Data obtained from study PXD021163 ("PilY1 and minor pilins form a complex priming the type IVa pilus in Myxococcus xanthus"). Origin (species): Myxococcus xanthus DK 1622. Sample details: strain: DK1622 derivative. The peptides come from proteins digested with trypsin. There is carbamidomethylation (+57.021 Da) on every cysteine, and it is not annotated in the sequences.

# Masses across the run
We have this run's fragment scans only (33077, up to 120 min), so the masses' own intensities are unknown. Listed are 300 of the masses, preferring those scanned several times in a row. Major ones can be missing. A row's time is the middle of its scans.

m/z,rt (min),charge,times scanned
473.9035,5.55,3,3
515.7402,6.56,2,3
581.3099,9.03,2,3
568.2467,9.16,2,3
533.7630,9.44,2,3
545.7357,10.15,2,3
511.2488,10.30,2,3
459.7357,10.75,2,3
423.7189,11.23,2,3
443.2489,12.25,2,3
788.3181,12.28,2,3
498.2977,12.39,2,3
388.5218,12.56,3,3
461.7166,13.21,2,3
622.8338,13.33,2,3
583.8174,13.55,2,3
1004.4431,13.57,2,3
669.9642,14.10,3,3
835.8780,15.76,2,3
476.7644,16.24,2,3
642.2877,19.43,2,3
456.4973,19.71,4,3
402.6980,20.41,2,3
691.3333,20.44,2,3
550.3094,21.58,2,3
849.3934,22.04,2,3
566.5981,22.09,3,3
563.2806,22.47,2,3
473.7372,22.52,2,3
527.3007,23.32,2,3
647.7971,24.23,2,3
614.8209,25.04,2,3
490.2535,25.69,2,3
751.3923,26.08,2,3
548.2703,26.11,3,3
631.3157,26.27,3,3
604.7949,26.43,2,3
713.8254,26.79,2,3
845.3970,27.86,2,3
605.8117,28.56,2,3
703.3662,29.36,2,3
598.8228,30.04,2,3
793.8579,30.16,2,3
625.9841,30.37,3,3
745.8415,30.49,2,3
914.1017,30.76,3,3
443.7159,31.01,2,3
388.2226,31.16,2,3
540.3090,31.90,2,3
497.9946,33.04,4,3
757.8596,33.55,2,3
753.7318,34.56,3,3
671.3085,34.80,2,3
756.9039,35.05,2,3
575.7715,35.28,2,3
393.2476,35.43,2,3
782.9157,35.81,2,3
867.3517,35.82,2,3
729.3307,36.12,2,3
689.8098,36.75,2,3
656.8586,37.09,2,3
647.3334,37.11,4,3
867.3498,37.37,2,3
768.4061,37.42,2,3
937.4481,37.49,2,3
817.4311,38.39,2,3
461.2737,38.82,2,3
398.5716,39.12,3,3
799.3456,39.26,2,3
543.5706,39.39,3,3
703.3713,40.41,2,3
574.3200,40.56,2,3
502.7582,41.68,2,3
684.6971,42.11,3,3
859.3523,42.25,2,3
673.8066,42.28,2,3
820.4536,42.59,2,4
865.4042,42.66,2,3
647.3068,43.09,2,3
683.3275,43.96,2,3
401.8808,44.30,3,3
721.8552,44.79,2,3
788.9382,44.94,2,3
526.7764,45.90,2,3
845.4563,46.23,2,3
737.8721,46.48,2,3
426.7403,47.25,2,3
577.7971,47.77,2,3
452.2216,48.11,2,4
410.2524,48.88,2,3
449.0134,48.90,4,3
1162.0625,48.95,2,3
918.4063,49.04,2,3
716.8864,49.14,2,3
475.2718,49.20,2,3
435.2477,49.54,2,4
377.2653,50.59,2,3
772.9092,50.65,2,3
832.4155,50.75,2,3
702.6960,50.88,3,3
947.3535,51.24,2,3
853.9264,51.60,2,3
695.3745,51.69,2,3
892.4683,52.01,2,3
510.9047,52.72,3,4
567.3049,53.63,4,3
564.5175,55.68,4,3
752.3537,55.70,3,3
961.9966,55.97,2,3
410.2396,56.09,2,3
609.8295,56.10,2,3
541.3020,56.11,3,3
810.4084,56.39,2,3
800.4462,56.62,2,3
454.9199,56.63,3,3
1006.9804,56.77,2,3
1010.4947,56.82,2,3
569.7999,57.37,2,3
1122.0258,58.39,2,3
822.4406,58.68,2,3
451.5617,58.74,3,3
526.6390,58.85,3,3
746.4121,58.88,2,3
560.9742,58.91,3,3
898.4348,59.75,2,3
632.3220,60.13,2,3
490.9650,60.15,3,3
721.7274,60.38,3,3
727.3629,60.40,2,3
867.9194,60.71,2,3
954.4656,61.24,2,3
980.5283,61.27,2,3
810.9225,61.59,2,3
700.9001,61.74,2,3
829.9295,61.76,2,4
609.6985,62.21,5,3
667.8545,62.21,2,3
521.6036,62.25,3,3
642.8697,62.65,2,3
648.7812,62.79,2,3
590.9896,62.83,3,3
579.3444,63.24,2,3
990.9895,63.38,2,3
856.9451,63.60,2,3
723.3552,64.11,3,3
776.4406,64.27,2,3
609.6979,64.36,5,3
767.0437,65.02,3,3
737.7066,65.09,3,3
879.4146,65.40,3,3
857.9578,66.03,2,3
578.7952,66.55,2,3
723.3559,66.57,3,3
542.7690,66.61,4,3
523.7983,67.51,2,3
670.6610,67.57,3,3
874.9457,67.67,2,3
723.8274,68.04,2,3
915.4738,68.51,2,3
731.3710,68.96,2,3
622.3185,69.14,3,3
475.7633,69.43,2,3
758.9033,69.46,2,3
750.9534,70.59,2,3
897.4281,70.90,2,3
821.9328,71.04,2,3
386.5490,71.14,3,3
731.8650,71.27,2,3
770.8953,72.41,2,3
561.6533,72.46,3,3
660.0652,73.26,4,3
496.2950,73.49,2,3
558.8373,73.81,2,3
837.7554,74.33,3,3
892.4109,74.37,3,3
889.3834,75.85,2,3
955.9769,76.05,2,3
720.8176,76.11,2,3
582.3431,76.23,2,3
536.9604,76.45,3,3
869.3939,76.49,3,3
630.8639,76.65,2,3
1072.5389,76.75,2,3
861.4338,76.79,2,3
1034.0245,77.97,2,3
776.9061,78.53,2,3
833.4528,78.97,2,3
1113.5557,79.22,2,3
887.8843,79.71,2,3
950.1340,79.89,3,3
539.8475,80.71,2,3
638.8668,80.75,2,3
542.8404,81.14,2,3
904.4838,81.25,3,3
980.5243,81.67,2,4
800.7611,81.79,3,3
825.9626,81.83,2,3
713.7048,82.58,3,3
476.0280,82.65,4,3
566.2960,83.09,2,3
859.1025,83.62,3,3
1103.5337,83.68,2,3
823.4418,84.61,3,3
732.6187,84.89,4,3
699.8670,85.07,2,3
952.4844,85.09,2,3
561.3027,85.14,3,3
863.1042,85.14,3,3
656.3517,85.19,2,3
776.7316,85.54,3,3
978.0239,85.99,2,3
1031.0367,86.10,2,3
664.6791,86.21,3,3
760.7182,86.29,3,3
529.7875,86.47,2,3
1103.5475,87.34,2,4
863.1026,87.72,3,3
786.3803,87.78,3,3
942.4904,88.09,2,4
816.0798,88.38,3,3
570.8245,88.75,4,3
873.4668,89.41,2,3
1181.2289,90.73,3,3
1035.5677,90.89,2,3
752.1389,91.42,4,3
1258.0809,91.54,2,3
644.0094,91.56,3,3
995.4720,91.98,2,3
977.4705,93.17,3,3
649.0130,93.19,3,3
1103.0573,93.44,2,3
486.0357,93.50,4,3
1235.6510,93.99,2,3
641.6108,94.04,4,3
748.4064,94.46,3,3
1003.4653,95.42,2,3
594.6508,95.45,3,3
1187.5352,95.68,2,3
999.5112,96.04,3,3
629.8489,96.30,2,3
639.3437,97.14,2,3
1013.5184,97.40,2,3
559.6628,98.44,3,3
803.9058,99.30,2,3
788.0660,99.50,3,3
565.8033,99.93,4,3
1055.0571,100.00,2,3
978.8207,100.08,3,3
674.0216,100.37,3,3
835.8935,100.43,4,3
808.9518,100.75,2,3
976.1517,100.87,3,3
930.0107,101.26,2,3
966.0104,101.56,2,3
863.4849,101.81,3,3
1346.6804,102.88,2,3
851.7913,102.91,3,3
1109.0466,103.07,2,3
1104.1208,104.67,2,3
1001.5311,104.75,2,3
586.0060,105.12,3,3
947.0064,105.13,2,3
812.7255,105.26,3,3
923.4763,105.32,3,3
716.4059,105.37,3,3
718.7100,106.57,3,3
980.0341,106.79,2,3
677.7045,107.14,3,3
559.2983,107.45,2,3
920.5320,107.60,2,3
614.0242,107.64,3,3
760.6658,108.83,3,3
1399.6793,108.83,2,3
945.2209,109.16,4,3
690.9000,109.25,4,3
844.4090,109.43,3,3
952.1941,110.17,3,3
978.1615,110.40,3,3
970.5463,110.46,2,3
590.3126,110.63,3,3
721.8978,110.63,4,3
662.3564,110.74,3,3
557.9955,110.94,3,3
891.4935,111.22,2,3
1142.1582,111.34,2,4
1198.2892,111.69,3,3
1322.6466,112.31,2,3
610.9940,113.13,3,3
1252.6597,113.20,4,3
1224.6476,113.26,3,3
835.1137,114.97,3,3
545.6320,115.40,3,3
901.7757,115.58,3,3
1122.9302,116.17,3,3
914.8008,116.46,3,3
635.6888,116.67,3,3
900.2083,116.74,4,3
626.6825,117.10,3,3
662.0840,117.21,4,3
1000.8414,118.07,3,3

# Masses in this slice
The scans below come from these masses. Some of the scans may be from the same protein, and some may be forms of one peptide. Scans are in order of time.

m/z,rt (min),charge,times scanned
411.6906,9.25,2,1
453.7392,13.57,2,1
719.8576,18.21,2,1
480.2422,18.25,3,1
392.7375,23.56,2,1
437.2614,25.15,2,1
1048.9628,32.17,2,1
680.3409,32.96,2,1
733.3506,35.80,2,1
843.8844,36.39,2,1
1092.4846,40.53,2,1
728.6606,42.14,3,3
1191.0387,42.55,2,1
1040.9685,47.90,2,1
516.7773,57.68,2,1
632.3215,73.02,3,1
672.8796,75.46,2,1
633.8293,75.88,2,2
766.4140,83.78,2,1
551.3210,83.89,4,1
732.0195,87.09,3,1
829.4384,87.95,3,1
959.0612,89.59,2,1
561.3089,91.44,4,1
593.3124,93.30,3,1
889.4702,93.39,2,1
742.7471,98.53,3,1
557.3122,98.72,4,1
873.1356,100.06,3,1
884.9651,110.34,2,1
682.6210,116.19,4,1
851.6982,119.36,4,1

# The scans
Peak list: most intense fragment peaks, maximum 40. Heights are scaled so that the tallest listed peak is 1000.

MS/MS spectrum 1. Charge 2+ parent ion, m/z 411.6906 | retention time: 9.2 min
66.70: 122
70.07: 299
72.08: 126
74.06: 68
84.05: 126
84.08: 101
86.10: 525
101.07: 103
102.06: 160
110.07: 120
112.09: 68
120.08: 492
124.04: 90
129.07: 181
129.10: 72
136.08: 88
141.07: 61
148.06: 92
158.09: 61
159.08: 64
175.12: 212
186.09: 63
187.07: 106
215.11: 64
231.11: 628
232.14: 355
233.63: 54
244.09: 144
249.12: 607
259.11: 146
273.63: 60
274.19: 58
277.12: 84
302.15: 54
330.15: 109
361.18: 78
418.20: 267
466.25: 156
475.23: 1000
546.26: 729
Ion assignments: 175.12 y1 | 232.14 y2 | 361.18 y3 | 418.20 y4 | 475.23 y5 | 546.26 y6 | 273.63 y6^2 | 277.12 b2 | 158.09 y1-17 | 215.11 y2-17 | 259.11 b2-18 | 330.15 b3-18 | 102.06 a1 | 249.12 a2 | 101.07 internal AG-28 | 129.07 internal AG | 159.08 internal GE-28 | 187.07 internal GE | 244.09 internal GGE | 84.05 Imm-E-18 | 112.09 Imm-R-17 | 120.08 Imm-F
Top candidate: EFAGGEGR (very high)
Protein: DNA-directed RNA polymerase subunit beta' (rpoC, Q1D7U2)

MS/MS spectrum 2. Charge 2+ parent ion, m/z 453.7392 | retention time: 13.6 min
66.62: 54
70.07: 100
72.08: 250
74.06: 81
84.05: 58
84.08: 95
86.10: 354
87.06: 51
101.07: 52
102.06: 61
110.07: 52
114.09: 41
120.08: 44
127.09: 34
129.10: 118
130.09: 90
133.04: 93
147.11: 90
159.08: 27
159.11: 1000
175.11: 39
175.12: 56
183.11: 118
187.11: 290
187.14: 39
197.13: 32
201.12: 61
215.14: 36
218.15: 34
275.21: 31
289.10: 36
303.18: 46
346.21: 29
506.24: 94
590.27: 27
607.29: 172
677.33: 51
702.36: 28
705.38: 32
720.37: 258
Ion assignments: 147.11 y1 | 218.15 y2 | 346.21 y3 | 506.24 y4 | 607.29 y5 | 720.37 y6 | 187.11 b2 | 129.10 y1-18 | 130.09 y1-17 | 201.12 y2-17 | 702.36 y6-18 | 159.11 a2 | 187.14 internal LT-28 | 197.13 internal LT-18 | 215.14 internal LT | 289.10 internal CQ | 72.08 Imm-V | 74.06 Imm-T | 84.05 Imm-Q-17 | 84.08 Imm-K-17 | 86.10 Imm-L/I | 101.07 Imm-Q | 133.04 Imm-C(cam)
Top candidate: SVLTCQAK (very high)
Protein: DNA-directed RNA polymerase subunit beta' (rpoC, Q1D7U2)

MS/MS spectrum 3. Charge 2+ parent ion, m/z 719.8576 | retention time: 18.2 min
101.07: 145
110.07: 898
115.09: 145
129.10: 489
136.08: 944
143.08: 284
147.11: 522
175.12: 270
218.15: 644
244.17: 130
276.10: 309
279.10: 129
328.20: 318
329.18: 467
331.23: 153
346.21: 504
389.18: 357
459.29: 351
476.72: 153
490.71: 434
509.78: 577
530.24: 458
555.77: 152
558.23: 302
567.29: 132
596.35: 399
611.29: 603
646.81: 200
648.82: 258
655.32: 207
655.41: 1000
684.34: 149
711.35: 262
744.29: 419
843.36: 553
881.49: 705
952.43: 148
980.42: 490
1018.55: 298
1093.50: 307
Ion assignments: 147.11 y1 | 218.15 y2 | 346.21 y3 | 459.29 y4 | 596.35 y5 | 881.49 y8 | 1018.55 y9 | 509.78 y9^2 | 567.29 y10^2 | 648.82 y11^2 | 684.34 y12^2 | 143.08 b2 | 558.23 b5 | 744.29 b7 | 843.36 b8 | 980.42 b9 | 490.71 b9^2 | 1093.50 b10 | 611.29 b11^2 | 646.81 b12^2 | 129.10 y1-18 | 328.20 y3-18 | 329.18 y3-17 | 115.09 a2 | 530.24 a5 | 952.43 a9 | 711.35 p-17^2 | 279.10 internal YD | 101.07 Imm-Q | 110.07 Imm-H | 136.08 Imm-Y
Top candidate: AAYDHGEVHLQAK (very high)
Protein: DNA-directed RNA polymerase subunit beta' (rpoC, Q1D7U2)

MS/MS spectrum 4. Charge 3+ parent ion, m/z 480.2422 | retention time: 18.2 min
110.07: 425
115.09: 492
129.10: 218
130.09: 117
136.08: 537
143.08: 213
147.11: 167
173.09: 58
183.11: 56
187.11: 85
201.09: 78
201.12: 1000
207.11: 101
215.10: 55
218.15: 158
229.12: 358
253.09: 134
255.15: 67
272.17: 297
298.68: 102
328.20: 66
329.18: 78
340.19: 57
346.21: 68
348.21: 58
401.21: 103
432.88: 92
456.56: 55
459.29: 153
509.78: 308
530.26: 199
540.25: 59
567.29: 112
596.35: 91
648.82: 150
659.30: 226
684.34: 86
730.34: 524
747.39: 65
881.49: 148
The same neutral mass as scan 3, in a different charge state and at about the same time. The peaks in common include that scan's y3, y4, y5, y8, y9^2, y10^2, y11^2 and y12^2.
Ion assignments: 147.11 y1 | 218.15 y2 | 346.21 y3 | 459.29 y4 | 596.35 y5 | 298.68 y5^2 | 348.21 y6^2 | 881.49 y8 | 509.78 y9^2 | 567.29 y10^2 | 648.82 y11^2 | 432.88 y11^3 | 684.34 y12^2 | 456.56 y12^3 | 143.08 b2 | 129.10 y1-18 | 130.09 y1-17 | 201.12 y2-17 | 328.20 y3-18 | 329.18 y3-17 | 115.09 a2 | 229.12 internal EV | 253.09 internal DH | 110.07 Imm-H | 136.08 Imm-Y
Top candidate: AAYDHGEVHLQAK (very high)
Protein: DNA-directed RNA polymerase subunit beta' (rpoC, Q1D7U2)

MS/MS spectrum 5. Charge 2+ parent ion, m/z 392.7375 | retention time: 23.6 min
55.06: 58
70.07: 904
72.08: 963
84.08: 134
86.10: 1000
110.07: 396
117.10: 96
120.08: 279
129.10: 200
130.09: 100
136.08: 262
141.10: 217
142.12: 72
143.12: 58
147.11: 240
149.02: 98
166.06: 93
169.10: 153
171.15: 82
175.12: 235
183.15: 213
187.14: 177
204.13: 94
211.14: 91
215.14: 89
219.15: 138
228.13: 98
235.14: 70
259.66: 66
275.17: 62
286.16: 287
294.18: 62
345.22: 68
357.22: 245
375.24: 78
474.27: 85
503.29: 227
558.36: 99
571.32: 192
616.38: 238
Ion assignments: 175.12 y1 | 375.24 y3 | 503.29 y4 | 616.38 y5 | 357.22 y6^2 | 169.10 b2 | 141.10 a2 | 70.07 Imm-P | 86.10 Imm-L/I
Top candidate: APLQSLR (very high)
Protein: histidine kinase (MXAN_7027, Q1CWT3)

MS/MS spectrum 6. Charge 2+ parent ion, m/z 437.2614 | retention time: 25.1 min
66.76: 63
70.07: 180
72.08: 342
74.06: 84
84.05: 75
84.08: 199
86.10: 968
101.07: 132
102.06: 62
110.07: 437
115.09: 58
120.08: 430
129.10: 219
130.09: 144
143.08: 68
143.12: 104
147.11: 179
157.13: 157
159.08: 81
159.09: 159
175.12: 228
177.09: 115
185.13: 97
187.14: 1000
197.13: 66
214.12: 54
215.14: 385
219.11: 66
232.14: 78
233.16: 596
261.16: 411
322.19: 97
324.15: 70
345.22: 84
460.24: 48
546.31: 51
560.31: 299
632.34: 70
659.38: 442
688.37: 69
Ion assignments: 175.12 y1 | 345.22 y3 | 560.31 y5 | 659.38 y6 | 215.14 b2 | 197.13 b2-18 | 74.06 a1 | 187.14 a2 | 72.08 Imm-V | 84.05 Imm-Q-17 | 86.10 Imm-L/I | 101.07 Imm-Q
Top candidate: TLVSQVAR (very high)
Protein: histidine kinase (MXAN_7027, Q1CWT3)

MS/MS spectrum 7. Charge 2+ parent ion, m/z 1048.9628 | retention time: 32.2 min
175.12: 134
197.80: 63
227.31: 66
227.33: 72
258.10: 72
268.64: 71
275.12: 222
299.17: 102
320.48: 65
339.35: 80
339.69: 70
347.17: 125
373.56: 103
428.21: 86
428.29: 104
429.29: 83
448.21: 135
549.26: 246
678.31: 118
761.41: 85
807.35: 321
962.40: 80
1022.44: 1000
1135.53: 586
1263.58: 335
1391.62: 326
Ion assignments: 175.12 y1 | 347.17 y3 | 448.21 y4 | 549.26 y5 | 678.31 y6 | 807.35 y7 | 1022.44 y9 | 1135.53 y10 | 1263.58 y11 | 1391.62 y12 | 299.17 b3 | 428.21 b4 | 962.40 b8
Top candidate: VAQEMM(ox)QQISQEETTGDR (low); VAQEM(ox)MQQISQEETTGDR (low)
Protein: DNA-directed RNA polymerase subunit beta' (rpoC, Q1D7U2)

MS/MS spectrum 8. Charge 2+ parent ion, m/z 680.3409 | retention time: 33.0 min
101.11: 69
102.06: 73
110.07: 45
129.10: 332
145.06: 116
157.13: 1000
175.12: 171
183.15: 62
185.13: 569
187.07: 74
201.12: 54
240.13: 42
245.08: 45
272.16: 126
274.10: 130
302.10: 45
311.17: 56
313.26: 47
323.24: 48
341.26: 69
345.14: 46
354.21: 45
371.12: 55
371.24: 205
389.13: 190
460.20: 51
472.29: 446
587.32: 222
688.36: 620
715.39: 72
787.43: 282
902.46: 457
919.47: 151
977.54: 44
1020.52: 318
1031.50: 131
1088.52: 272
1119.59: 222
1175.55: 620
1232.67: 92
Ion assignments: 175.12 y1 | 371.24 y3 | 472.29 y4 | 587.32 y5 | 688.36 y6 | 787.43 y7 | 902.46 y8 | 1031.50 y9 | 1088.52 y10 | 1175.55 y11 | 185.13 b2 | 272.16 b3 | 354.21 y3-17 | 311.17 b4-18 | 157.13 a2 | 145.06 internal SG | 187.07 internal GE | 201.12 internal LS | 245.08 internal ED | 274.10 internal SGE | 302.10 internal GED | 389.13 internal SGED | 102.06 Imm-E
Top candidate: ALSGEDVTDTPVR (very high)
Protein: histidine kinase (MXAN_7027, Q1CWT3)
Looks chimeric with: KLVTGFQAVNQR (2+, m/z 680.89): 341.26 b3 | 715.39 y6 | 919.47 y8 | 1020.52 y9 | 1119.59 y10 | 1232.67 y11

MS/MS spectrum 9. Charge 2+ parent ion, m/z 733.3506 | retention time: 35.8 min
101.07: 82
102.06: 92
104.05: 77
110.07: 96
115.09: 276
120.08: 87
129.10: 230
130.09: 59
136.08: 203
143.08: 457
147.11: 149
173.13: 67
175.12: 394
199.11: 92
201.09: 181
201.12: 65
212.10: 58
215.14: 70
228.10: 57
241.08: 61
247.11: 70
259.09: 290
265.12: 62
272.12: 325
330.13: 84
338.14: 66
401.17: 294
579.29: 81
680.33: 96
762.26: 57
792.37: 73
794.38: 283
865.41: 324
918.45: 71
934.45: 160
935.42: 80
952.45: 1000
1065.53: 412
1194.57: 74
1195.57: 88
Ion assignments: 175.12 y1 | 579.29 y4 | 680.33 y5 | 794.38 y6 | 865.41 y7 | 952.45 y8 | 1065.53 y9 | 1194.57 y10 | 143.08 b2 | 272.12 b3 | 401.17 b4 | 935.42 y8-17 | 115.09 a2 | 173.13 internal LS-28 | 201.09 internal AE | 201.12 internal LS | 241.08 internal EE-18 | 259.09 internal EE | 330.13 internal AEE | 101.07 Imm-Q | 102.06 Imm-E | 120.08 Imm-F | 1195.57 y10 13C
Top candidate: AAEELSANTEQFR (very high)
Protein: histidine kinase (MXAN_7027, Q1CWT3)

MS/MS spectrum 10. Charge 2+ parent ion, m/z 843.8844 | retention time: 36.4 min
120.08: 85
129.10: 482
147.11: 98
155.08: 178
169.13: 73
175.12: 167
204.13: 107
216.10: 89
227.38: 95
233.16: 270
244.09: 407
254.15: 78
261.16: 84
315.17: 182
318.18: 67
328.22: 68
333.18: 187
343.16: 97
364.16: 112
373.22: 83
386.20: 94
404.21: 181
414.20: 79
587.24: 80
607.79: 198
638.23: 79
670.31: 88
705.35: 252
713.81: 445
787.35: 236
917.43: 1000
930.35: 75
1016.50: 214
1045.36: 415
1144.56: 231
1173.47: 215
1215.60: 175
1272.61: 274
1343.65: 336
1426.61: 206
Ion assignments: 147.11 y1 | 204.13 y2 | 364.16 y3 | 638.23 y5 | 930.35 y7 | 1045.36 y8 | 1173.47 y9 | 587.24 y9^2 | 1426.61 y12 | 713.81 y12^2 | 787.35 y13^2 | 261.16 b2 | 318.18 b3 | 129.10 y1-18 | 233.16 a2 | 254.15 internal GPV | 120.08 Imm-F
Top candidate: IFGPVKDYECNCGK (very high)
Protein: DNA-directed RNA polymerase subunit beta' (rpoC, Q1D7U2)

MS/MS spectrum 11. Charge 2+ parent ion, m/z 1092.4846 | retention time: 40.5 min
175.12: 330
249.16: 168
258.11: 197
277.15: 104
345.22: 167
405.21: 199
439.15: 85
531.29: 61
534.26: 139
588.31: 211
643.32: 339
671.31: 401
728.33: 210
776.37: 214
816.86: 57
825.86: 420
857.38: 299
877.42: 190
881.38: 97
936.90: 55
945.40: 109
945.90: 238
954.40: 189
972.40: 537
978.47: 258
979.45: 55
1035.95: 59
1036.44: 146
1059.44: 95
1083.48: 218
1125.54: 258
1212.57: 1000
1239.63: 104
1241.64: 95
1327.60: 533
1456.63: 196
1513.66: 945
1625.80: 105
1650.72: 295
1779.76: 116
Ion assignments: 175.12 y1 | 345.22 y3 | 531.29 y5 | 588.31 y6 | 776.37 y8 | 877.42 y9 | 978.47 y10 | 1125.54 y11 | 1212.57 y12 | 1327.60 y13 | 1456.63 y14 | 1513.66 y15 | 1650.72 y16 | 825.86 y16^2 | 1779.76 y17 | 954.40 y18^2 | 1035.95 y19^2 | 277.15 b2 | 405.21 b3 | 534.26 b4 | 671.31 b5 | 728.33 b6 | 857.38 b7 | 972.40 b8 | 1059.44 b9 | 816.86 y16-18^2 | 881.38 y17-18^2 | 945.40 y18-18^2 | 945.90 y18-17^2 | 249.16 a2 | 643.32 a5 | 1083.48 p-18^2 | 258.11 internal QE | 439.15 internal HGED
Top candidate: LYQEHGEDSFTTGMGGEAVR (very high)
Protein: DNA-directed RNA polymerase subunit beta' (rpoC, Q1D7U2)

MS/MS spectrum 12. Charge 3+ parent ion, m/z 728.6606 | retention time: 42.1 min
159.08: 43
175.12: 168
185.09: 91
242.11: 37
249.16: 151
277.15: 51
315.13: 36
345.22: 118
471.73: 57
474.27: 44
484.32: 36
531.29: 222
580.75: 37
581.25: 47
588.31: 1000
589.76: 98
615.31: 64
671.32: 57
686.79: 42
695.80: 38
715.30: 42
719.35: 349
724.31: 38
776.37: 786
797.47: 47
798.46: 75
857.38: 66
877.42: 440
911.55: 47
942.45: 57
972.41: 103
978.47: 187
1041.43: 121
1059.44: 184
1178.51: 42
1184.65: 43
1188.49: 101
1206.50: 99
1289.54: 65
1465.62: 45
Same neutral mass as scan 11, at another charge, but 2 min later. Shared peaks include that scan's b9, y1, y3, y5, y6, y8, y9 and y10.
Ion assignments: 175.12 y1 | 345.22 y3 | 474.27 y4 | 531.29 y5 | 588.31 y6 | 719.35 y7 | 776.37 y8 | 877.42 y9 | 978.47 y10 | 277.15 b2 | 671.32 b5 | 857.38 b7 | 972.41 b8 | 1059.44 b9 | 1206.50 b10 | 1465.62 b13 | 1041.43 b9-18 | 1188.49 b10-18 | 1289.54 b11-18 | 695.80 b12-18^2 | 724.31 b13-18^2 | 249.16 a2 | 1178.51 a10 | 159.08 internal TG | 315.13 internal GGEA
Top candidate: LYQEHGEDSFTTGMGGEAVR (very high)
Protein: DNA-directed RNA polymerase subunit beta' (rpoC, Q1D7U2)

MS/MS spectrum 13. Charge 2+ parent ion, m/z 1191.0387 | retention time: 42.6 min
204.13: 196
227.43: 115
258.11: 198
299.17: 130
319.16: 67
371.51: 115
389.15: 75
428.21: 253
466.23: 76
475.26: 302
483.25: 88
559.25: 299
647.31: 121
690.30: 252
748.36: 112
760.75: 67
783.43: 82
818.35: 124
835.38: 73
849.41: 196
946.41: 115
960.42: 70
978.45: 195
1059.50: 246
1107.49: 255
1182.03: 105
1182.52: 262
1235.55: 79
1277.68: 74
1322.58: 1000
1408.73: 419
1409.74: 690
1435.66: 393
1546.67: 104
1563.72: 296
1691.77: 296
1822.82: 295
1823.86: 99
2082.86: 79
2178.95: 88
Ion assignments: 204.13 y2 | 319.16 y3 | 475.26 y4 | 647.31 y6 | 748.36 y7 | 849.41 y8 | 978.45 y9 | 1107.49 y10 | 1235.55 y11 | 1322.58 y12 | 1435.66 y13 | 1563.72 y14 | 1691.77 y15 | 1822.82 y16 | 299.17 b3 | 428.21 b4 | 559.25 b5 | 690.30 b6 | 818.35 b7 | 946.41 b8 | 1059.50 b9 | 960.42 y9-18 | 1546.67 y14-17 | 1182.03 p-18^2 | 1182.52 p-17^2 | 258.11 internal QE | 389.15 internal QEM
Top candidate: VAQEMMQQISQEETTGDRDGK (very high)
Protein: DNA-directed RNA polymerase subunit beta' (rpoC, Q1D7U2)

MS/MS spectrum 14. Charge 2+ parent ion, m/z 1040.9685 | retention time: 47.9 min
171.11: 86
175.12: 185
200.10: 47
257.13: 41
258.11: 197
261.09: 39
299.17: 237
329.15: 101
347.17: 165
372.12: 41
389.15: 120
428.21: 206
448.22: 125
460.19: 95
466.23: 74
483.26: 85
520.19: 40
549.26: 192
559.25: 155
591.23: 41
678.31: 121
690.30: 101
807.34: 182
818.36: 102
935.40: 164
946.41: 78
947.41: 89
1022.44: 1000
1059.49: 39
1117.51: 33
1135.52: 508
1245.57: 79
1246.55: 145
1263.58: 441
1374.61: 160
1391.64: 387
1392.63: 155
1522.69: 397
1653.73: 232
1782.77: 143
Compared with scan 13, this peptide measures about 300.14 Da lighter. Recurring here: scan 13's b3, b4, b5, b6, b7, b8 and b9. Moved by the same mass: scan 13's y4 to 175.12 (y1 here), y6 to 347.17 (y3 here), y7 to 448.22 (y4 here), y8 to 549.26 (y5 here), y9 to 678.31 (y6 here).
Ion assignments: 175.12 y1 | 347.17 y3 | 448.22 y4 | 549.26 y5 | 678.31 y6 | 807.34 y7 | 935.40 y8 | 1022.44 y9 | 1135.52 y10 | 1263.58 y11 | 1391.64 y12 | 1522.69 y13 | 1653.73 y14 | 1782.77 y15 | 171.11 b2 | 299.17 b3 | 428.21 b4 | 559.25 b5 | 690.30 b6 | 818.36 b7 | 946.41 b8 | 1059.49 b9 | 1117.51 y10-18 | 1245.57 y11-18 | 1246.55 y11-17 | 1374.61 y12-17 | 200.10 internal AQ | 257.13 internal QQ | 258.11 internal QE | 261.09 internal EM | 329.15 internal AQE | 389.15 internal QEM | 460.19 internal AQEM | 520.19 internal QEMM | 947.41 b8 13C
Top candidate: VAQEMMQQISQEETTGDR (very high)
Protein: DNA-directed RNA polymerase subunit beta' (rpoC, Q1D7U2)

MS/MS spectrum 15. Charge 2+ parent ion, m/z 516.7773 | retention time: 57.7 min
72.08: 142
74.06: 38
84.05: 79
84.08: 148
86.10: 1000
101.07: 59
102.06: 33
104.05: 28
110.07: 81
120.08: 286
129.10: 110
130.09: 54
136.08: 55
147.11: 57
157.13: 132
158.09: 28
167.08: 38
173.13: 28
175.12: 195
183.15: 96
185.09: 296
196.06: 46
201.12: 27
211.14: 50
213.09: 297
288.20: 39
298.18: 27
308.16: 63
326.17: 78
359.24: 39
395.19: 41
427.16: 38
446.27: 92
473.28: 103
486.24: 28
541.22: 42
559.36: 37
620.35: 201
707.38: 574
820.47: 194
Ion assignments: 175.12 y1 | 288.20 y2 | 359.24 y3 | 473.28 y4 | 620.35 y5 | 707.38 y6 | 820.47 y7 | 213.09 b2 | 326.17 b3 | 158.09 y1-17 | 308.16 b3-18 | 395.19 b4-18 | 185.09 a2 | 298.18 a3 | 173.13 internal LS-28 | 183.15 internal PL-28 | 201.12 internal LS | 211.14 internal PL | 86.10 Imm-L/I | 120.08 Imm-F
Top candidate: DPLSFNAIR (very high)
Protein: DNA-directed RNA polymerase subunit beta' (rpoC, Q1D7U2)

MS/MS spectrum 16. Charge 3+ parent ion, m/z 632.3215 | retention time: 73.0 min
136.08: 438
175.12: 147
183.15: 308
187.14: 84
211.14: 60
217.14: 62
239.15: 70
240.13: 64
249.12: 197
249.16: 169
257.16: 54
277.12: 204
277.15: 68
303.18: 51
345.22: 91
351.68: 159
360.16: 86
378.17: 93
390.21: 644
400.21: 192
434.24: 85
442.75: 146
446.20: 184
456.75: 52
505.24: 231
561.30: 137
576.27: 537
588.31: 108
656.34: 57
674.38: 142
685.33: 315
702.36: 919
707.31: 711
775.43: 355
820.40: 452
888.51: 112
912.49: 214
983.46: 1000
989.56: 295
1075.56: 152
Ion assignments: 175.12 y1 | 303.18 y3 | 390.21 y4 | 505.24 y5 | 576.27 y6 | 707.31 y7 | 820.40 y8 | 983.46 y9 | 257.16 b2 | 588.31 b5 | 702.36 b6 | 351.68 b6^2 | 400.21 b7^2 | 912.49 b8 | 456.75 b8^2 | 1075.56 b9 | 239.15 b2-18 | 240.13 b2-17 | 685.33 b6-17 | 183.15 internal PI-28 | 211.14 internal PI | 249.16 internal IY-28 | 277.15 internal IY | 446.20 internal PSFN | 656.34 internal PSFNPI | 136.08 Imm-Y
Top candidate: KQPSFNPIYIMADSGAR (very high)
Protein: DNA-directed RNA polymerase subunit beta' (rpoC, Q1D7U2)

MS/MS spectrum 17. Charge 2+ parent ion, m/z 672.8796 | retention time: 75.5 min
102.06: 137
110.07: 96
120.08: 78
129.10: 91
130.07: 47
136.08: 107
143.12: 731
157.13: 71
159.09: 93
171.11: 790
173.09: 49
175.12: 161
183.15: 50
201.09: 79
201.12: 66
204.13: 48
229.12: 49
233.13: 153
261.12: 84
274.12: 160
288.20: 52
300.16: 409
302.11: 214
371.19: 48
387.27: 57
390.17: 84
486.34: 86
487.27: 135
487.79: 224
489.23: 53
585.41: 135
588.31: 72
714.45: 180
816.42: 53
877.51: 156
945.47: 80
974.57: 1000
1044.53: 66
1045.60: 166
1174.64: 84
Ion assignments: 175.12 y1 | 288.20 y2 | 387.27 y3 | 486.34 y4 | 585.41 y5 | 714.45 y6 | 877.51 y7 | 974.57 y8 | 487.79 y8^2 | 1045.60 y9 | 1174.64 y10 | 171.11 b2 | 300.16 b3 | 371.19 b4 | 143.12 a2 | 173.09 internal EA-28 | 201.09 internal EA | 201.12 internal EV-28 | 229.12 internal EV | 233.13 internal PY-28 | 261.12 internal PY | 390.17 internal PYE | 489.23 internal PYEV | 588.31 internal PYEVV | 102.06 Imm-E | 136.08 Imm-Y
Top candidate: GLEAPYEVVVLR (very high)
Protein: histidine kinase (MXAN_7027, Q1CWT3)
Looks chimeric with: DWVEVETPWGK (2+, m/z 673.32): 204.13 y2 | 302.11 b2 | 487.27 y4 | 816.42 y7 | 945.47 y8 | 1044.53 y9

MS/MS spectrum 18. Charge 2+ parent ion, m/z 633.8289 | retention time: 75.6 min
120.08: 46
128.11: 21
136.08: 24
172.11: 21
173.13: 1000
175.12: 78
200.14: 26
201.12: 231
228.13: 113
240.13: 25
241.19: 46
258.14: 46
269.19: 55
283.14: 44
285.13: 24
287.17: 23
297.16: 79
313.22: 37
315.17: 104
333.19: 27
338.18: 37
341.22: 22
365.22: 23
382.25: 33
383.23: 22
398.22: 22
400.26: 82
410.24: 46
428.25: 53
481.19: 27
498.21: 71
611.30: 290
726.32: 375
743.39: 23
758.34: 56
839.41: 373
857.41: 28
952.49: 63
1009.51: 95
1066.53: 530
Ion assignments: 175.12 y1 | 338.18 y2 | 498.21 y3 | 611.30 y4 | 726.32 y5 | 839.41 y6 | 952.49 y7 | 1009.51 y8 | 1066.53 y9 | 201.12 b2 | 258.14 b3 | 315.17 b4 | 428.25 b5 | 481.19 y3-17 | 240.13 b3-18 | 297.16 b4-18 | 410.24 b5-18 | 173.13 a2 | 287.17 a4 | 400.26 a5 | 228.13 internal LGG | 341.22 internal LGGL | 136.08 Imm-Y
Top candidate: SLGGLIDLCYR (very high)
Protein: DNA-directed RNA polymerase subunit beta' (rpoC, Q1D7U2)
Looks chimeric with: FHLYTVPGQVFYDASR (3+, m/z 633.98): 285.13 b2 | 333.19 y3 | 398.22 b3 | 758.34 y6 | 857.41 y7

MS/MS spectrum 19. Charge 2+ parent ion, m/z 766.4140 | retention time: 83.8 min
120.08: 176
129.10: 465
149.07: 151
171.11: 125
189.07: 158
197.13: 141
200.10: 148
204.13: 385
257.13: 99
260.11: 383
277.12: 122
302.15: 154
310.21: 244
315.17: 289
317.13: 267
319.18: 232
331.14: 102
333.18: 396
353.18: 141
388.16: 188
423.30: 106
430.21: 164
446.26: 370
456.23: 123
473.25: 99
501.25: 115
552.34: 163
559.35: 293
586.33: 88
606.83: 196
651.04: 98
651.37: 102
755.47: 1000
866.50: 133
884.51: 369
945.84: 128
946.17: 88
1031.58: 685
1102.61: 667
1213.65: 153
Ion assignments: 204.13 y2 | 333.18 y3 | 446.26 y4 | 559.35 y5 | 755.47 y7 | 884.51 y8 | 1031.58 y9 | 1102.61 y10 | 171.11 b2 | 302.15 b3 | 430.21 b4 | 501.25 b5 | 129.10 y1-18 | 315.17 y3-18 | 866.50 y8-18 | 1213.65 y11-17 | 606.83 y11-18^2 | 189.07 internal GM | 197.13 internal PV | 200.10 internal QA | 260.11 internal MQ | 277.12 internal FE | 310.21 internal PVL | 317.13 internal GMQ | 331.14 internal MQA | 388.16 internal GMQA | 423.30 internal PVLI | 552.34 internal PVLIE | 120.08 Imm-F
Top candidate: LGMQAFEPVLIEGK (very high)
Protein: DNA-directed RNA polymerase subunit beta' (rpoC, Q1D7U2)

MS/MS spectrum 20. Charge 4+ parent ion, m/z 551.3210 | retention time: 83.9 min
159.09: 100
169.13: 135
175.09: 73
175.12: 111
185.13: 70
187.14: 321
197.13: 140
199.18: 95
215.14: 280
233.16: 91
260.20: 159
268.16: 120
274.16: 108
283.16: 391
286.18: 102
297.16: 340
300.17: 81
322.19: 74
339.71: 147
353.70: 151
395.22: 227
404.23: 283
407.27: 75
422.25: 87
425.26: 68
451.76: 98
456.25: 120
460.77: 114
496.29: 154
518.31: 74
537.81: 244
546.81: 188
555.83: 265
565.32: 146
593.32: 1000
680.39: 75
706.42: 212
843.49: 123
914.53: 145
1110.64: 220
Ion assignments: 260.20 y2 | 407.27 y3 | 706.42 y5 | 843.49 y6 | 422.25 y6^2 | 914.53 y7 | 1110.64 y9 | 555.83 y9^2 | 456.25 b4 | 593.32 b5 | 297.16 b5^2 | 353.70 b6^2 | 404.23 b7^2 | 460.77 b8^2 | 496.29 b9^2 | 546.81 b10^2 | 680.39 b13^2 | 395.22 b7-18^2 | 451.76 b8-18^2 | 537.81 b10-18^2 | 565.32 a5 | 169.13 internal PV-28 | 185.13 internal LA | 187.14 internal IT-28 | 197.13 internal PV | 215.14 internal IT | 268.16 internal PVA | 286.18 internal TLA | 300.17 internal IW | 322.19 internal AHI | 518.31 internal PVAHI | 159.09 Imm-W
Top candidate: ERLGHITLATPVAHIWFLK (very high)
Protein: DNA-directed RNA polymerase subunit beta' (rpoC, Q1D7U2)

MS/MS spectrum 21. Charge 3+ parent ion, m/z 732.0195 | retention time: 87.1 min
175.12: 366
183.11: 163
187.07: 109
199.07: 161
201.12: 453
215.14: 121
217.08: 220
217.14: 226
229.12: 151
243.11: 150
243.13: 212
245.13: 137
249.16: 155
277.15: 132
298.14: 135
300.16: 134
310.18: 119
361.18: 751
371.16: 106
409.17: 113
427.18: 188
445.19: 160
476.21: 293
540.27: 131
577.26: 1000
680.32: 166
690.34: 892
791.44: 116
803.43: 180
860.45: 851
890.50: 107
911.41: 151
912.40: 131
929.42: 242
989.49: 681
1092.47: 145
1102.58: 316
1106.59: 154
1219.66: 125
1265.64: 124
Ion assignments: 175.12 y1 | 361.18 y3 | 476.21 y4 | 577.26 y5 | 690.34 y6 | 803.43 y7 | 860.45 y8 | 989.49 y9 | 1102.58 y10 | 1265.64 y11 | 229.12 b2 | 445.19 b4 | 929.42 b8 | 298.14 b3-18 | 427.18 b4-18 | 540.27 b5-18 | 911.41 b8-18 | 912.40 b8-17 | 201.12 a2 | 187.07 internal EG | 199.07 internal SE-18 | 215.14 internal IT | 217.08 internal SE | 243.11 internal NQ | 243.13 internal EI | 249.16 internal YL-28 | 277.15 internal YL | 300.16 internal LEG
Top candidate: EVSEIENQYLEGLITDGER (very high)
Protein: DNA-directed RNA polymerase subunit beta' (rpoC, Q1D7U2)
Looks chimeric with: MILSEVQFVEIR (2+, m/z 732.40): 245.13 b2 | 791.44 y6 | 890.50 y7 | 1106.59 y9 | 1219.66 y10

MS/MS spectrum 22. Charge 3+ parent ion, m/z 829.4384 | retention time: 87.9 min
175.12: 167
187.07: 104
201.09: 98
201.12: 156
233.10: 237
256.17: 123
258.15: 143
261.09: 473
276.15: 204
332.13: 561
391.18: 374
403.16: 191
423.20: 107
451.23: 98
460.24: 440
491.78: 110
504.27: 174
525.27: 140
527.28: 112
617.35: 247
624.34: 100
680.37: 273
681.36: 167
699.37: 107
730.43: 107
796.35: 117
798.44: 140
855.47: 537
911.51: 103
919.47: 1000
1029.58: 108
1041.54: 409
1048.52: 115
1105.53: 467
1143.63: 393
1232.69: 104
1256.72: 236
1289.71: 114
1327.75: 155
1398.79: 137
Ion assignments: 175.12 y1 | 423.20 y3 | 919.47 y8 | 460.24 y8^2 | 1048.52 y9 | 1105.53 y10 | 699.37 b8 | 798.44 b9 | 855.47 y8-64 | 451.23 y8-18^2 | 1041.54 y10-64 | 525.27 b6-18 | 624.34 b7-18 | 256.17 internal VGV | 258.15 internal SIG
Top candidate: VSVGEAVGVIAAQSIGEPGTQLTM(ox)R (high)
Protein: DNA-directed RNA polymerase subunit beta' (rpoC, Q1D7U2)

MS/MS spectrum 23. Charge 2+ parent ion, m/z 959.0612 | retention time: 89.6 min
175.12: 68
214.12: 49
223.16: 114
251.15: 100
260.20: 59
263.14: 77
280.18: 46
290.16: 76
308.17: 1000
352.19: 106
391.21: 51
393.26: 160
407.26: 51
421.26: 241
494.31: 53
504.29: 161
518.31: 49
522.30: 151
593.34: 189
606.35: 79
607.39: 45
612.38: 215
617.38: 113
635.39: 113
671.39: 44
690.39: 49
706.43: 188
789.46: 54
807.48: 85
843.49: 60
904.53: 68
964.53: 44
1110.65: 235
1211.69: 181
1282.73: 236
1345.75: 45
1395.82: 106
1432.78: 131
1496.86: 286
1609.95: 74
Relative to scan 20, this peptide measures about 285.15 Da lighter. The peaks in common include scan 20's y2, y3, y6 and y9. Moved by the same mass: that scan's b5 to 308.17 (b3 here).
Ion assignments: 260.20 y2 | 407.26 y3 | 593.34 y4 | 843.49 y6 | 1110.65 y9 | 1282.73 y11 | 1395.82 y12 | 1496.86 y13 | 1609.95 y14 | 308.17 b3 | 421.26 b4 | 522.30 b5 | 635.39 b6 | 706.43 b7 | 807.48 b8 | 904.53 b9 | 1211.69 b12 | 606.35 b12^2 | 290.16 b3-18 | 504.29 b5-18 | 617.38 b6-18 | 789.46 b8-18 | 280.18 a3 | 393.26 a4 | 494.31 a5 | 607.39 a6 | 223.16 internal HI-28 | 251.15 internal HI | 518.31 internal PVAHI
Top candidate: LGHITLATPVAHIWFLK (very high)
Protein: DNA-directed RNA polymerase subunit beta' (rpoC, Q1D7U2)

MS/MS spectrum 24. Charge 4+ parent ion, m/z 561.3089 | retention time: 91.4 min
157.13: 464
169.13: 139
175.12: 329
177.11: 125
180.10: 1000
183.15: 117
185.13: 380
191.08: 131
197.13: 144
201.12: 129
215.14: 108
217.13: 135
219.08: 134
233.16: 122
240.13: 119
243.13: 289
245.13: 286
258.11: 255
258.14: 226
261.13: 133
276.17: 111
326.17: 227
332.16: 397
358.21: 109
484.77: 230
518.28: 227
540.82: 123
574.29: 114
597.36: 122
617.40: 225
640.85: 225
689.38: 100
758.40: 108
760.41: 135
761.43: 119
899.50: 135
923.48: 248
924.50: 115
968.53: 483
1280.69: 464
Ion assignments: 518.28 y4 | 760.41 y6 | 923.48 y7 | 1280.69 y10 | 640.85 y10^2 | 899.50 y14^2 | 261.13 b2 | 332.16 b3 | 574.29 b5 | 258.14 y2-18 | 197.13 b2-64 | 358.21 internal PFI
Top candidate: IM(ox)ALELFKPFIYNKLEEK (high)
Protein: DNA-directed RNA polymerase subunit beta' (rpoC, Q1D7U2)

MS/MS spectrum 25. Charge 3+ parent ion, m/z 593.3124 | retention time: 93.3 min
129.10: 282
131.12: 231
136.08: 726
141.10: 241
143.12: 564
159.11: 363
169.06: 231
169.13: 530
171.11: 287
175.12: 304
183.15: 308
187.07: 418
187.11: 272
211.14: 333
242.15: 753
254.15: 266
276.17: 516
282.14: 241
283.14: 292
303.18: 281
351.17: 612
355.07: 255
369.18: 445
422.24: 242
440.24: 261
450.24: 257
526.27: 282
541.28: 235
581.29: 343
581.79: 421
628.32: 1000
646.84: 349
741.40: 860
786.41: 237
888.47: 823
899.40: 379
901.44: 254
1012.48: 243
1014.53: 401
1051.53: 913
Ion assignments: 175.12 y1 | 303.18 y3 | 440.24 y4 | 541.28 y5 | 628.32 y6 | 741.40 y7 | 888.47 y8 | 1051.53 y9 | 526.27 y9^2 | 646.84 y11^2 | 187.07 b2 | 581.29 y10-18^2 | 581.79 y10-17^2 | 169.06 b2-18 | 282.14 b3-18 | 369.18 b4-18 | 143.12 internal GL-28 | 159.11 internal SV-28 | 171.11 internal GL | 187.11 internal SV | 242.15 internal LQ | 136.08 Imm-Y
Top candidate: EGLSVLQYFISTHGAR (very high)
Protein: DNA-directed RNA polymerase subunit beta' (rpoC, Q1D7U2)

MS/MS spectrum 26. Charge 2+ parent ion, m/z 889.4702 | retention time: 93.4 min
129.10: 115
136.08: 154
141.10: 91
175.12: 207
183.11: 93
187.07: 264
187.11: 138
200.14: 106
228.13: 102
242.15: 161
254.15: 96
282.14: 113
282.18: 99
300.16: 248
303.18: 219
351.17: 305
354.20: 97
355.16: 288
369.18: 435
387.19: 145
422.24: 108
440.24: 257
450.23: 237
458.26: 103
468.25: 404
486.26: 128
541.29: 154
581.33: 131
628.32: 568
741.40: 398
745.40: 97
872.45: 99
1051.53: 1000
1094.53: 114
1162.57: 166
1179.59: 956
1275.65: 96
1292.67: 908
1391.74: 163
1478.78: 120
The same neutral mass as scan 25, at another charge and at about the same time. The peaks in common include scan 25's b2, y1, y3, y5, y6, y7 and y9.
Ion assignments: 175.12 y1 | 303.18 y3 | 541.29 y5 | 628.32 y6 | 741.40 y7 | 1051.53 y9 | 1179.59 y10 | 1292.67 y11 | 1391.74 y12 | 1478.78 y13 | 187.07 b2 | 300.16 b3 | 387.19 b4 | 486.26 b5 | 1162.57 y10-17 | 1275.65 y11-17 | 282.14 b3-18 | 369.18 b4-18 | 468.25 b5-18 | 581.33 b6-18 | 872.45 b8-18 | 458.26 a5 | 187.11 internal SV | 242.15 internal LQ | 136.08 Imm-Y
Top candidate: EGLSVLQYFISTHGAR (high)
Protein: DNA-directed RNA polymerase subunit beta' (rpoC, Q1D7U2)

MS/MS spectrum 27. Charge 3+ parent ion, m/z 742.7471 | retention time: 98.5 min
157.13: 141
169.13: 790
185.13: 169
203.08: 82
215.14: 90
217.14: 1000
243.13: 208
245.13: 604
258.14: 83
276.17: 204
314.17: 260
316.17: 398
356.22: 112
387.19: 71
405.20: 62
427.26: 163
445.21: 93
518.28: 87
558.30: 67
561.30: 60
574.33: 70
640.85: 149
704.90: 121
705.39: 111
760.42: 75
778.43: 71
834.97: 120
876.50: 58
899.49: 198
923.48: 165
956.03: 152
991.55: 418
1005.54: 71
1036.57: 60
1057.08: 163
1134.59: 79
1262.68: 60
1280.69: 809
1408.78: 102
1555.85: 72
Against scan 24, the neutral mass is about 15.99 Da lighter. Shared peaks include scan 24's y4, y6, y7, y10, y10^2 and y14^2. Shifted by that mass: that scan's b3 to 316.17, b5 to 558.30.
Ion assignments: 405.20 y3 | 518.28 y4 | 760.42 y6 | 923.48 y7 | 1036.57 y8 | 1280.69 y10 | 640.85 y10^2 | 1408.78 y11 | 704.90 y11^2 | 1555.85 y12 | 778.43 y12^2 | 834.97 y13^2 | 899.49 y14^2 | 956.03 y15^2 | 991.55 y16^2 | 1057.08 y17^2 | 245.13 b2 | 316.17 b3 | 558.30 b5 | 258.14 y2-18 | 387.19 y3-18 | 1262.68 y10-18 | 217.14 a2 | 157.13 internal AL-28 | 185.13 internal AL | 203.08 internal MA | 215.14 internal LE-28 | 243.13 internal LE | 314.17 internal ALE | 356.22 internal LEL | 427.26 internal ALEL | 445.21 internal MALE
Top candidate: IMALELFKPFIYNKLEEK (very high)
Protein: DNA-directed RNA polymerase subunit beta' (rpoC, Q1D7U2)

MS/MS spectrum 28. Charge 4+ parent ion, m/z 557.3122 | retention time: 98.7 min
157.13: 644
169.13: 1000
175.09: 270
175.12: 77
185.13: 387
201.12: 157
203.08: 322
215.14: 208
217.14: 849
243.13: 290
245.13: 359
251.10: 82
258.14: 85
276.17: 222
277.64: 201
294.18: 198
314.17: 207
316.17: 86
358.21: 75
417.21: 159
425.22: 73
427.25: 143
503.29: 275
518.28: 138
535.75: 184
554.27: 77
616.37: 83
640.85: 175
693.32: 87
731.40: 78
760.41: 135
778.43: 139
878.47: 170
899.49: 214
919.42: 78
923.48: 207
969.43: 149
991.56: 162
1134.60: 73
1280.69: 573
Same neutral mass as scan 27, at another charge and at about the same time. The peaks in common include scan 27's y4, y6, y7, y10, y10^2, y12^2, y14^2 and y16^2.
Ion assignments: 518.28 y4 | 760.41 y6 | 923.48 y7 | 1280.69 y10 | 640.85 y10^2 | 778.43 y12^2 | 899.49 y14^2 | 991.56 y16^2 | 245.13 b2 | 316.17 b3 | 258.14 y2-18 | 217.14 a2 | 314.17 internal ALE | 358.21 internal PFI | 427.25 internal ALEL
Top candidate: IMALELFKPFIYNKLEEK (high)
Protein: DNA-directed RNA polymerase subunit beta' (rpoC, Q1D7U2)

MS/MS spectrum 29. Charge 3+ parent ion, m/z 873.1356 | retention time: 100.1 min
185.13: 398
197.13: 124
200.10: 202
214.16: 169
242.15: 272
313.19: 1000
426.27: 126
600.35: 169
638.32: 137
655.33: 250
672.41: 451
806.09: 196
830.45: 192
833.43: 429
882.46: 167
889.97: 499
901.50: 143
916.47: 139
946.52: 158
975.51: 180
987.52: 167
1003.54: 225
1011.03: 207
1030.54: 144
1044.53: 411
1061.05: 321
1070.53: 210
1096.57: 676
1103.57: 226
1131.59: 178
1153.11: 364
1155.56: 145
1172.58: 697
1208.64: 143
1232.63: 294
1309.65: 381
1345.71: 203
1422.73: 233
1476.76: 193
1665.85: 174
Ion assignments: 672.41 y6 | 916.47 y8 | 987.52 y9 | 1044.53 y10 | 1172.58 y11 | 1309.65 y12 | 655.33 y12^2 | 1422.73 y13 | 1665.85 y16 | 833.43 y16^2 | 889.97 y17^2 | 946.52 y18^2 | 1003.54 y19^2 | 1061.05 y20^2 | 1096.57 y21^2 | 1153.11 y22^2 | 185.13 b2 | 313.19 b3 | 426.27 b4 | 1155.56 y11-17 | 1208.64 y23-17^2 | 197.13 internal PV | 200.10 internal AQ | 214.16 internal QL-28 | 242.15 internal QL
Top candidate: LAQLADNLLGSVLHQGAEDSPVTLR (very high)
Protein: histidine kinase (MXAN_7027, Q1CWT3)
Looks chimeric with: TALQNAASVSSLMLTTEAMVAERPK (3+, m/z 873.79): 600.35 y5 | 901.50 y8 | 1030.54 y9 | 1131.59 y10 | 1232.63 y11 | 1345.71 y12 | 1476.76 y13

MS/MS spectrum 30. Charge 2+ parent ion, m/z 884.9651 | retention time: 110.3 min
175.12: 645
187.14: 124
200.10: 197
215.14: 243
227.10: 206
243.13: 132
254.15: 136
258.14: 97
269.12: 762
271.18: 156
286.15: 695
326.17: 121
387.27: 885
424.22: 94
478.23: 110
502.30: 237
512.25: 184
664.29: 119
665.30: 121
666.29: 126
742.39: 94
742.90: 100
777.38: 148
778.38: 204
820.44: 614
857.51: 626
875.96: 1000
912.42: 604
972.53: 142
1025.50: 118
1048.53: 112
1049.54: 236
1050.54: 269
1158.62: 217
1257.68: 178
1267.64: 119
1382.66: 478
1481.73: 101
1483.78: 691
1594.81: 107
Ion assignments: 175.12 y1 | 387.27 y3 | 502.30 y4 | 857.51 y7 | 972.53 y8 | 1158.62 y9 | 1257.68 y10 | 1483.78 y12 | 742.39 y12^2 | 820.44 y13^2 | 286.15 b2 | 512.25 b4 | 912.42 b7 | 1025.50 b8 | 1267.64 b10 | 1382.66 b11 | 1481.73 b12 | 1594.81 b13 | 271.18 y2-17 | 269.12 b2-17 | 875.96 p-18^2 | 215.14 internal LE-28 | 227.10 internal PE | 243.13 internal LE | 326.17 internal PEV | 742.90 y12^2 13C
Top candidate: ERPEVWDILEDVIR (very high)
Protein: DNA-directed RNA polymerase subunit beta' (rpoC, Q1D7U2)

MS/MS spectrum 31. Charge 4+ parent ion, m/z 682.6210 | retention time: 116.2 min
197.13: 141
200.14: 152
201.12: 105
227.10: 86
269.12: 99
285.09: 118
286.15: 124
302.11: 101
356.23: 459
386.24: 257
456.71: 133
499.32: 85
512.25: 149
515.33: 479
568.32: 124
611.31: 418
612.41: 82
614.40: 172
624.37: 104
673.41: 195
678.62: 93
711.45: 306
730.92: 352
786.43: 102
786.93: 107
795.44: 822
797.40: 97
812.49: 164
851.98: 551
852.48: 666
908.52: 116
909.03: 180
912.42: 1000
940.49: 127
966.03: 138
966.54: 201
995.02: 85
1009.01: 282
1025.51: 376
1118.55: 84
Against scan 30, this peptide measures about 958.54 Da heavier. Recurring here: scan 30's b2, b4, b7 and b8.
Ion assignments: 515.33 y4 | 614.40 y5 | 711.45 y6 | 356.23 y6^2 | 673.41 y11^2 | 730.92 y12^2 | 795.44 y13^2 | 851.98 y14^2 | 568.32 y14^3 | 908.52 y15^2 | 966.03 y16^2 | 286.15 b2 | 512.25 b4 | 611.31 b5 | 797.40 b6 | 912.42 b7 | 456.71 b7^2 | 1025.51 b8 | 940.49 b15^2 | 1009.01 b16^2 | 786.43 y13-18^2 | 786.93 y13-17^2 | 269.12 b2-17 | 197.13 internal PV | 227.10 internal PE | 302.11 internal WD | 852.48 y14^2 13C | 909.03 y15^2 13C | 966.54 y16^2 13C
Top candidate: ERPEVWDILEDVIREHPVLLNR (very high)
Protein: DNA-directed RNA polymerase subunit beta' (rpoC, Q1D7U2)
Looks chimeric with: EAGLVHEVVDSVEALLPAAK (3+, m/z 683.04): 386.24 y4 | 499.32 y5 | 612.41 y6 | 812.49 y8

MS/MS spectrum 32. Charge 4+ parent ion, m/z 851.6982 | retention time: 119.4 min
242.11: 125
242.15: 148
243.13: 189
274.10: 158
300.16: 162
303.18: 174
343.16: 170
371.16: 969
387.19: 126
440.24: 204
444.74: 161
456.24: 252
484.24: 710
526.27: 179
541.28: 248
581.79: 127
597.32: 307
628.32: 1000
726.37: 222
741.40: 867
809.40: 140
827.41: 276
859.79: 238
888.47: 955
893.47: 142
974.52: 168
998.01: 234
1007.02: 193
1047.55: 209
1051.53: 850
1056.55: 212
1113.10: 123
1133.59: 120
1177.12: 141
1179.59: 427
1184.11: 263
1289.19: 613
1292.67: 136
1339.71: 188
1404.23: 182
Relative to scan 26, this peptide measures about 1625.84 Da heavier. The peaks in common include scan 26's y3, y5, y6, y7, y9, y10 and y11.
Ion assignments: 303.18 y3 | 440.24 y4 | 541.28 y5 | 628.32 y6 | 741.40 y7 | 888.47 y8 | 444.74 y8^2 | 1051.53 y9 | 526.27 y9^2 | 1179.59 y10 | 1292.67 y11 | 1133.59 y20^2 | 1184.11 y21^2 | 1289.19 y23^2 | 859.79 y23^3 | 1339.71 y24^2 | 893.47 y24^3 | 1404.23 y25^2 | 242.11 b3 | 371.16 b4 | 484.24 b5 | 597.32 b6 | 726.37 b7 | 827.41 b8 | 1007.02 b19^2 | 1056.55 b20^2 | 1113.10 b21^2 | 1177.12 b22^2 | 581.79 y10-17^2 | 809.40 b8-18 | 998.01 b19-18^2 | 1047.55 b20-18^2 | 343.16 a4 | 456.24 a5 | 242.15 internal LQ | 243.13 internal EI | 274.10 internal SGE | 300.16 internal GEI | 387.19 internal SGEI
Top candidate: PSGEIIETPITANFREGLSVLQYFISTHGAR (very high)
Protein: DNA-directed RNA polymerase subunit beta' (rpoC, Q1D7U2)

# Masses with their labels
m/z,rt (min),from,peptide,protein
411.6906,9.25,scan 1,EFAGGEGR,rpoC
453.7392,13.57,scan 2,SVLTCQAK,rpoC
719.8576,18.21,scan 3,AAYDHGEVHLQAK,rpoC
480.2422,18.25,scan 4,AAYDHGEVHLQAK,rpoC
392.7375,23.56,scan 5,APLQSLR,histidine kinase (Q1CWT3)
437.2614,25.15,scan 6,TLVSQVAR,histidine kinase (Q1CWT3)
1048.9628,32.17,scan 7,VAQEMM(ox)QQISQEETTGDR (site uncertain),rpoC
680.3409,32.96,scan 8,ALSGEDVTDTPVR,histidine kinase (Q1CWT3)
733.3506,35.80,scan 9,AAEELSANTEQFR,histidine kinase (Q1CWT3)
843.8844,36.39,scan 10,IFGPVKDYECNCGK,rpoC
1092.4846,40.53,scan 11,LYQEHGEDSFTTGMGGEAVR,rpoC
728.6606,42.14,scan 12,LYQEHGEDSFTTGMGGEAVR,rpoC
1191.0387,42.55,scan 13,VAQEMMQQISQEETTGDRDGK,rpoC
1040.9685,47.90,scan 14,VAQEMMQQISQEETTGDR,rpoC
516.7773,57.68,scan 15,DPLSFNAIR,rpoC
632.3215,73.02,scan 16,KQPSFNPIYIMADSGAR,rpoC
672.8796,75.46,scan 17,GLEAPYEVVVLR,histidine kinase (Q1CWT3)
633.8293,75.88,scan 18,SLGGLIDLCYR,rpoC
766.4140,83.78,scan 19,LGMQAFEPVLIEGK,rpoC
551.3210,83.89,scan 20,ERLGHITLATPVAHIWFLK,rpoC
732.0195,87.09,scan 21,EVSEIENQYLEGLITDGER,rpoC
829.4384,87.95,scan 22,VSVGEAVGVIAAQSIGEPGTQLTM(ox)R,rpoC
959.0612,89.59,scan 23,LGHITLATPVAHIWFLK,rpoC
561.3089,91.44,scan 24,IM(ox)ALELFKPFIYNKLEEK,rpoC
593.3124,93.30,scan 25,EGLSVLQYFISTHGAR,rpoC
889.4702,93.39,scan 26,EGLSVLQYFISTHGAR,rpoC
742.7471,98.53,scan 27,IMALELFKPFIYNKLEEK,rpoC
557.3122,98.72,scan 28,IMALELFKPFIYNKLEEK,rpoC
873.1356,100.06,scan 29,LAQLADNLLGSVLHQGAEDSPVTLR,histidine kinase (Q1CWT3)
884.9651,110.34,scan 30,ERPEVWDILEDVIR,rpoC
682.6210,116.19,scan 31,ERPEVWDILEDVIREHPVLLNR,rpoC
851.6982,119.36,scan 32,PSGEIIETPITANFREGLSVLQYFISTHGAR,rpoC

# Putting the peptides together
- Scans 1, 2, 3, 4, 7, 10, 11, 12, 13, 14, 15, 16, 18, 19, 20, 21, 22, 23, 24, 25, 26, 27, 28, 30, 31 and 32: 20 peptides of DNA-directed RNA polymerase subunit beta' (rpoC, Q1D7U2). These scans cover residues 13-21, 61-74, 100-118, 168-187, 372-389, 405-426, 433-446, 519-526, 536-548, 588-598, 648-666, 681-701, 706-722, 741-771, 875-882 and 900-924 of its 1403 residues.
- Scans 5, 6, 8, 9, 17 and 29: 6 peptides of histidine kinase (MXAN_7027, Q1CWT3). These scans cover residues 87-99, 213-224, 259-271, 284-290, 308-315 and 385-409 of its 492 residues.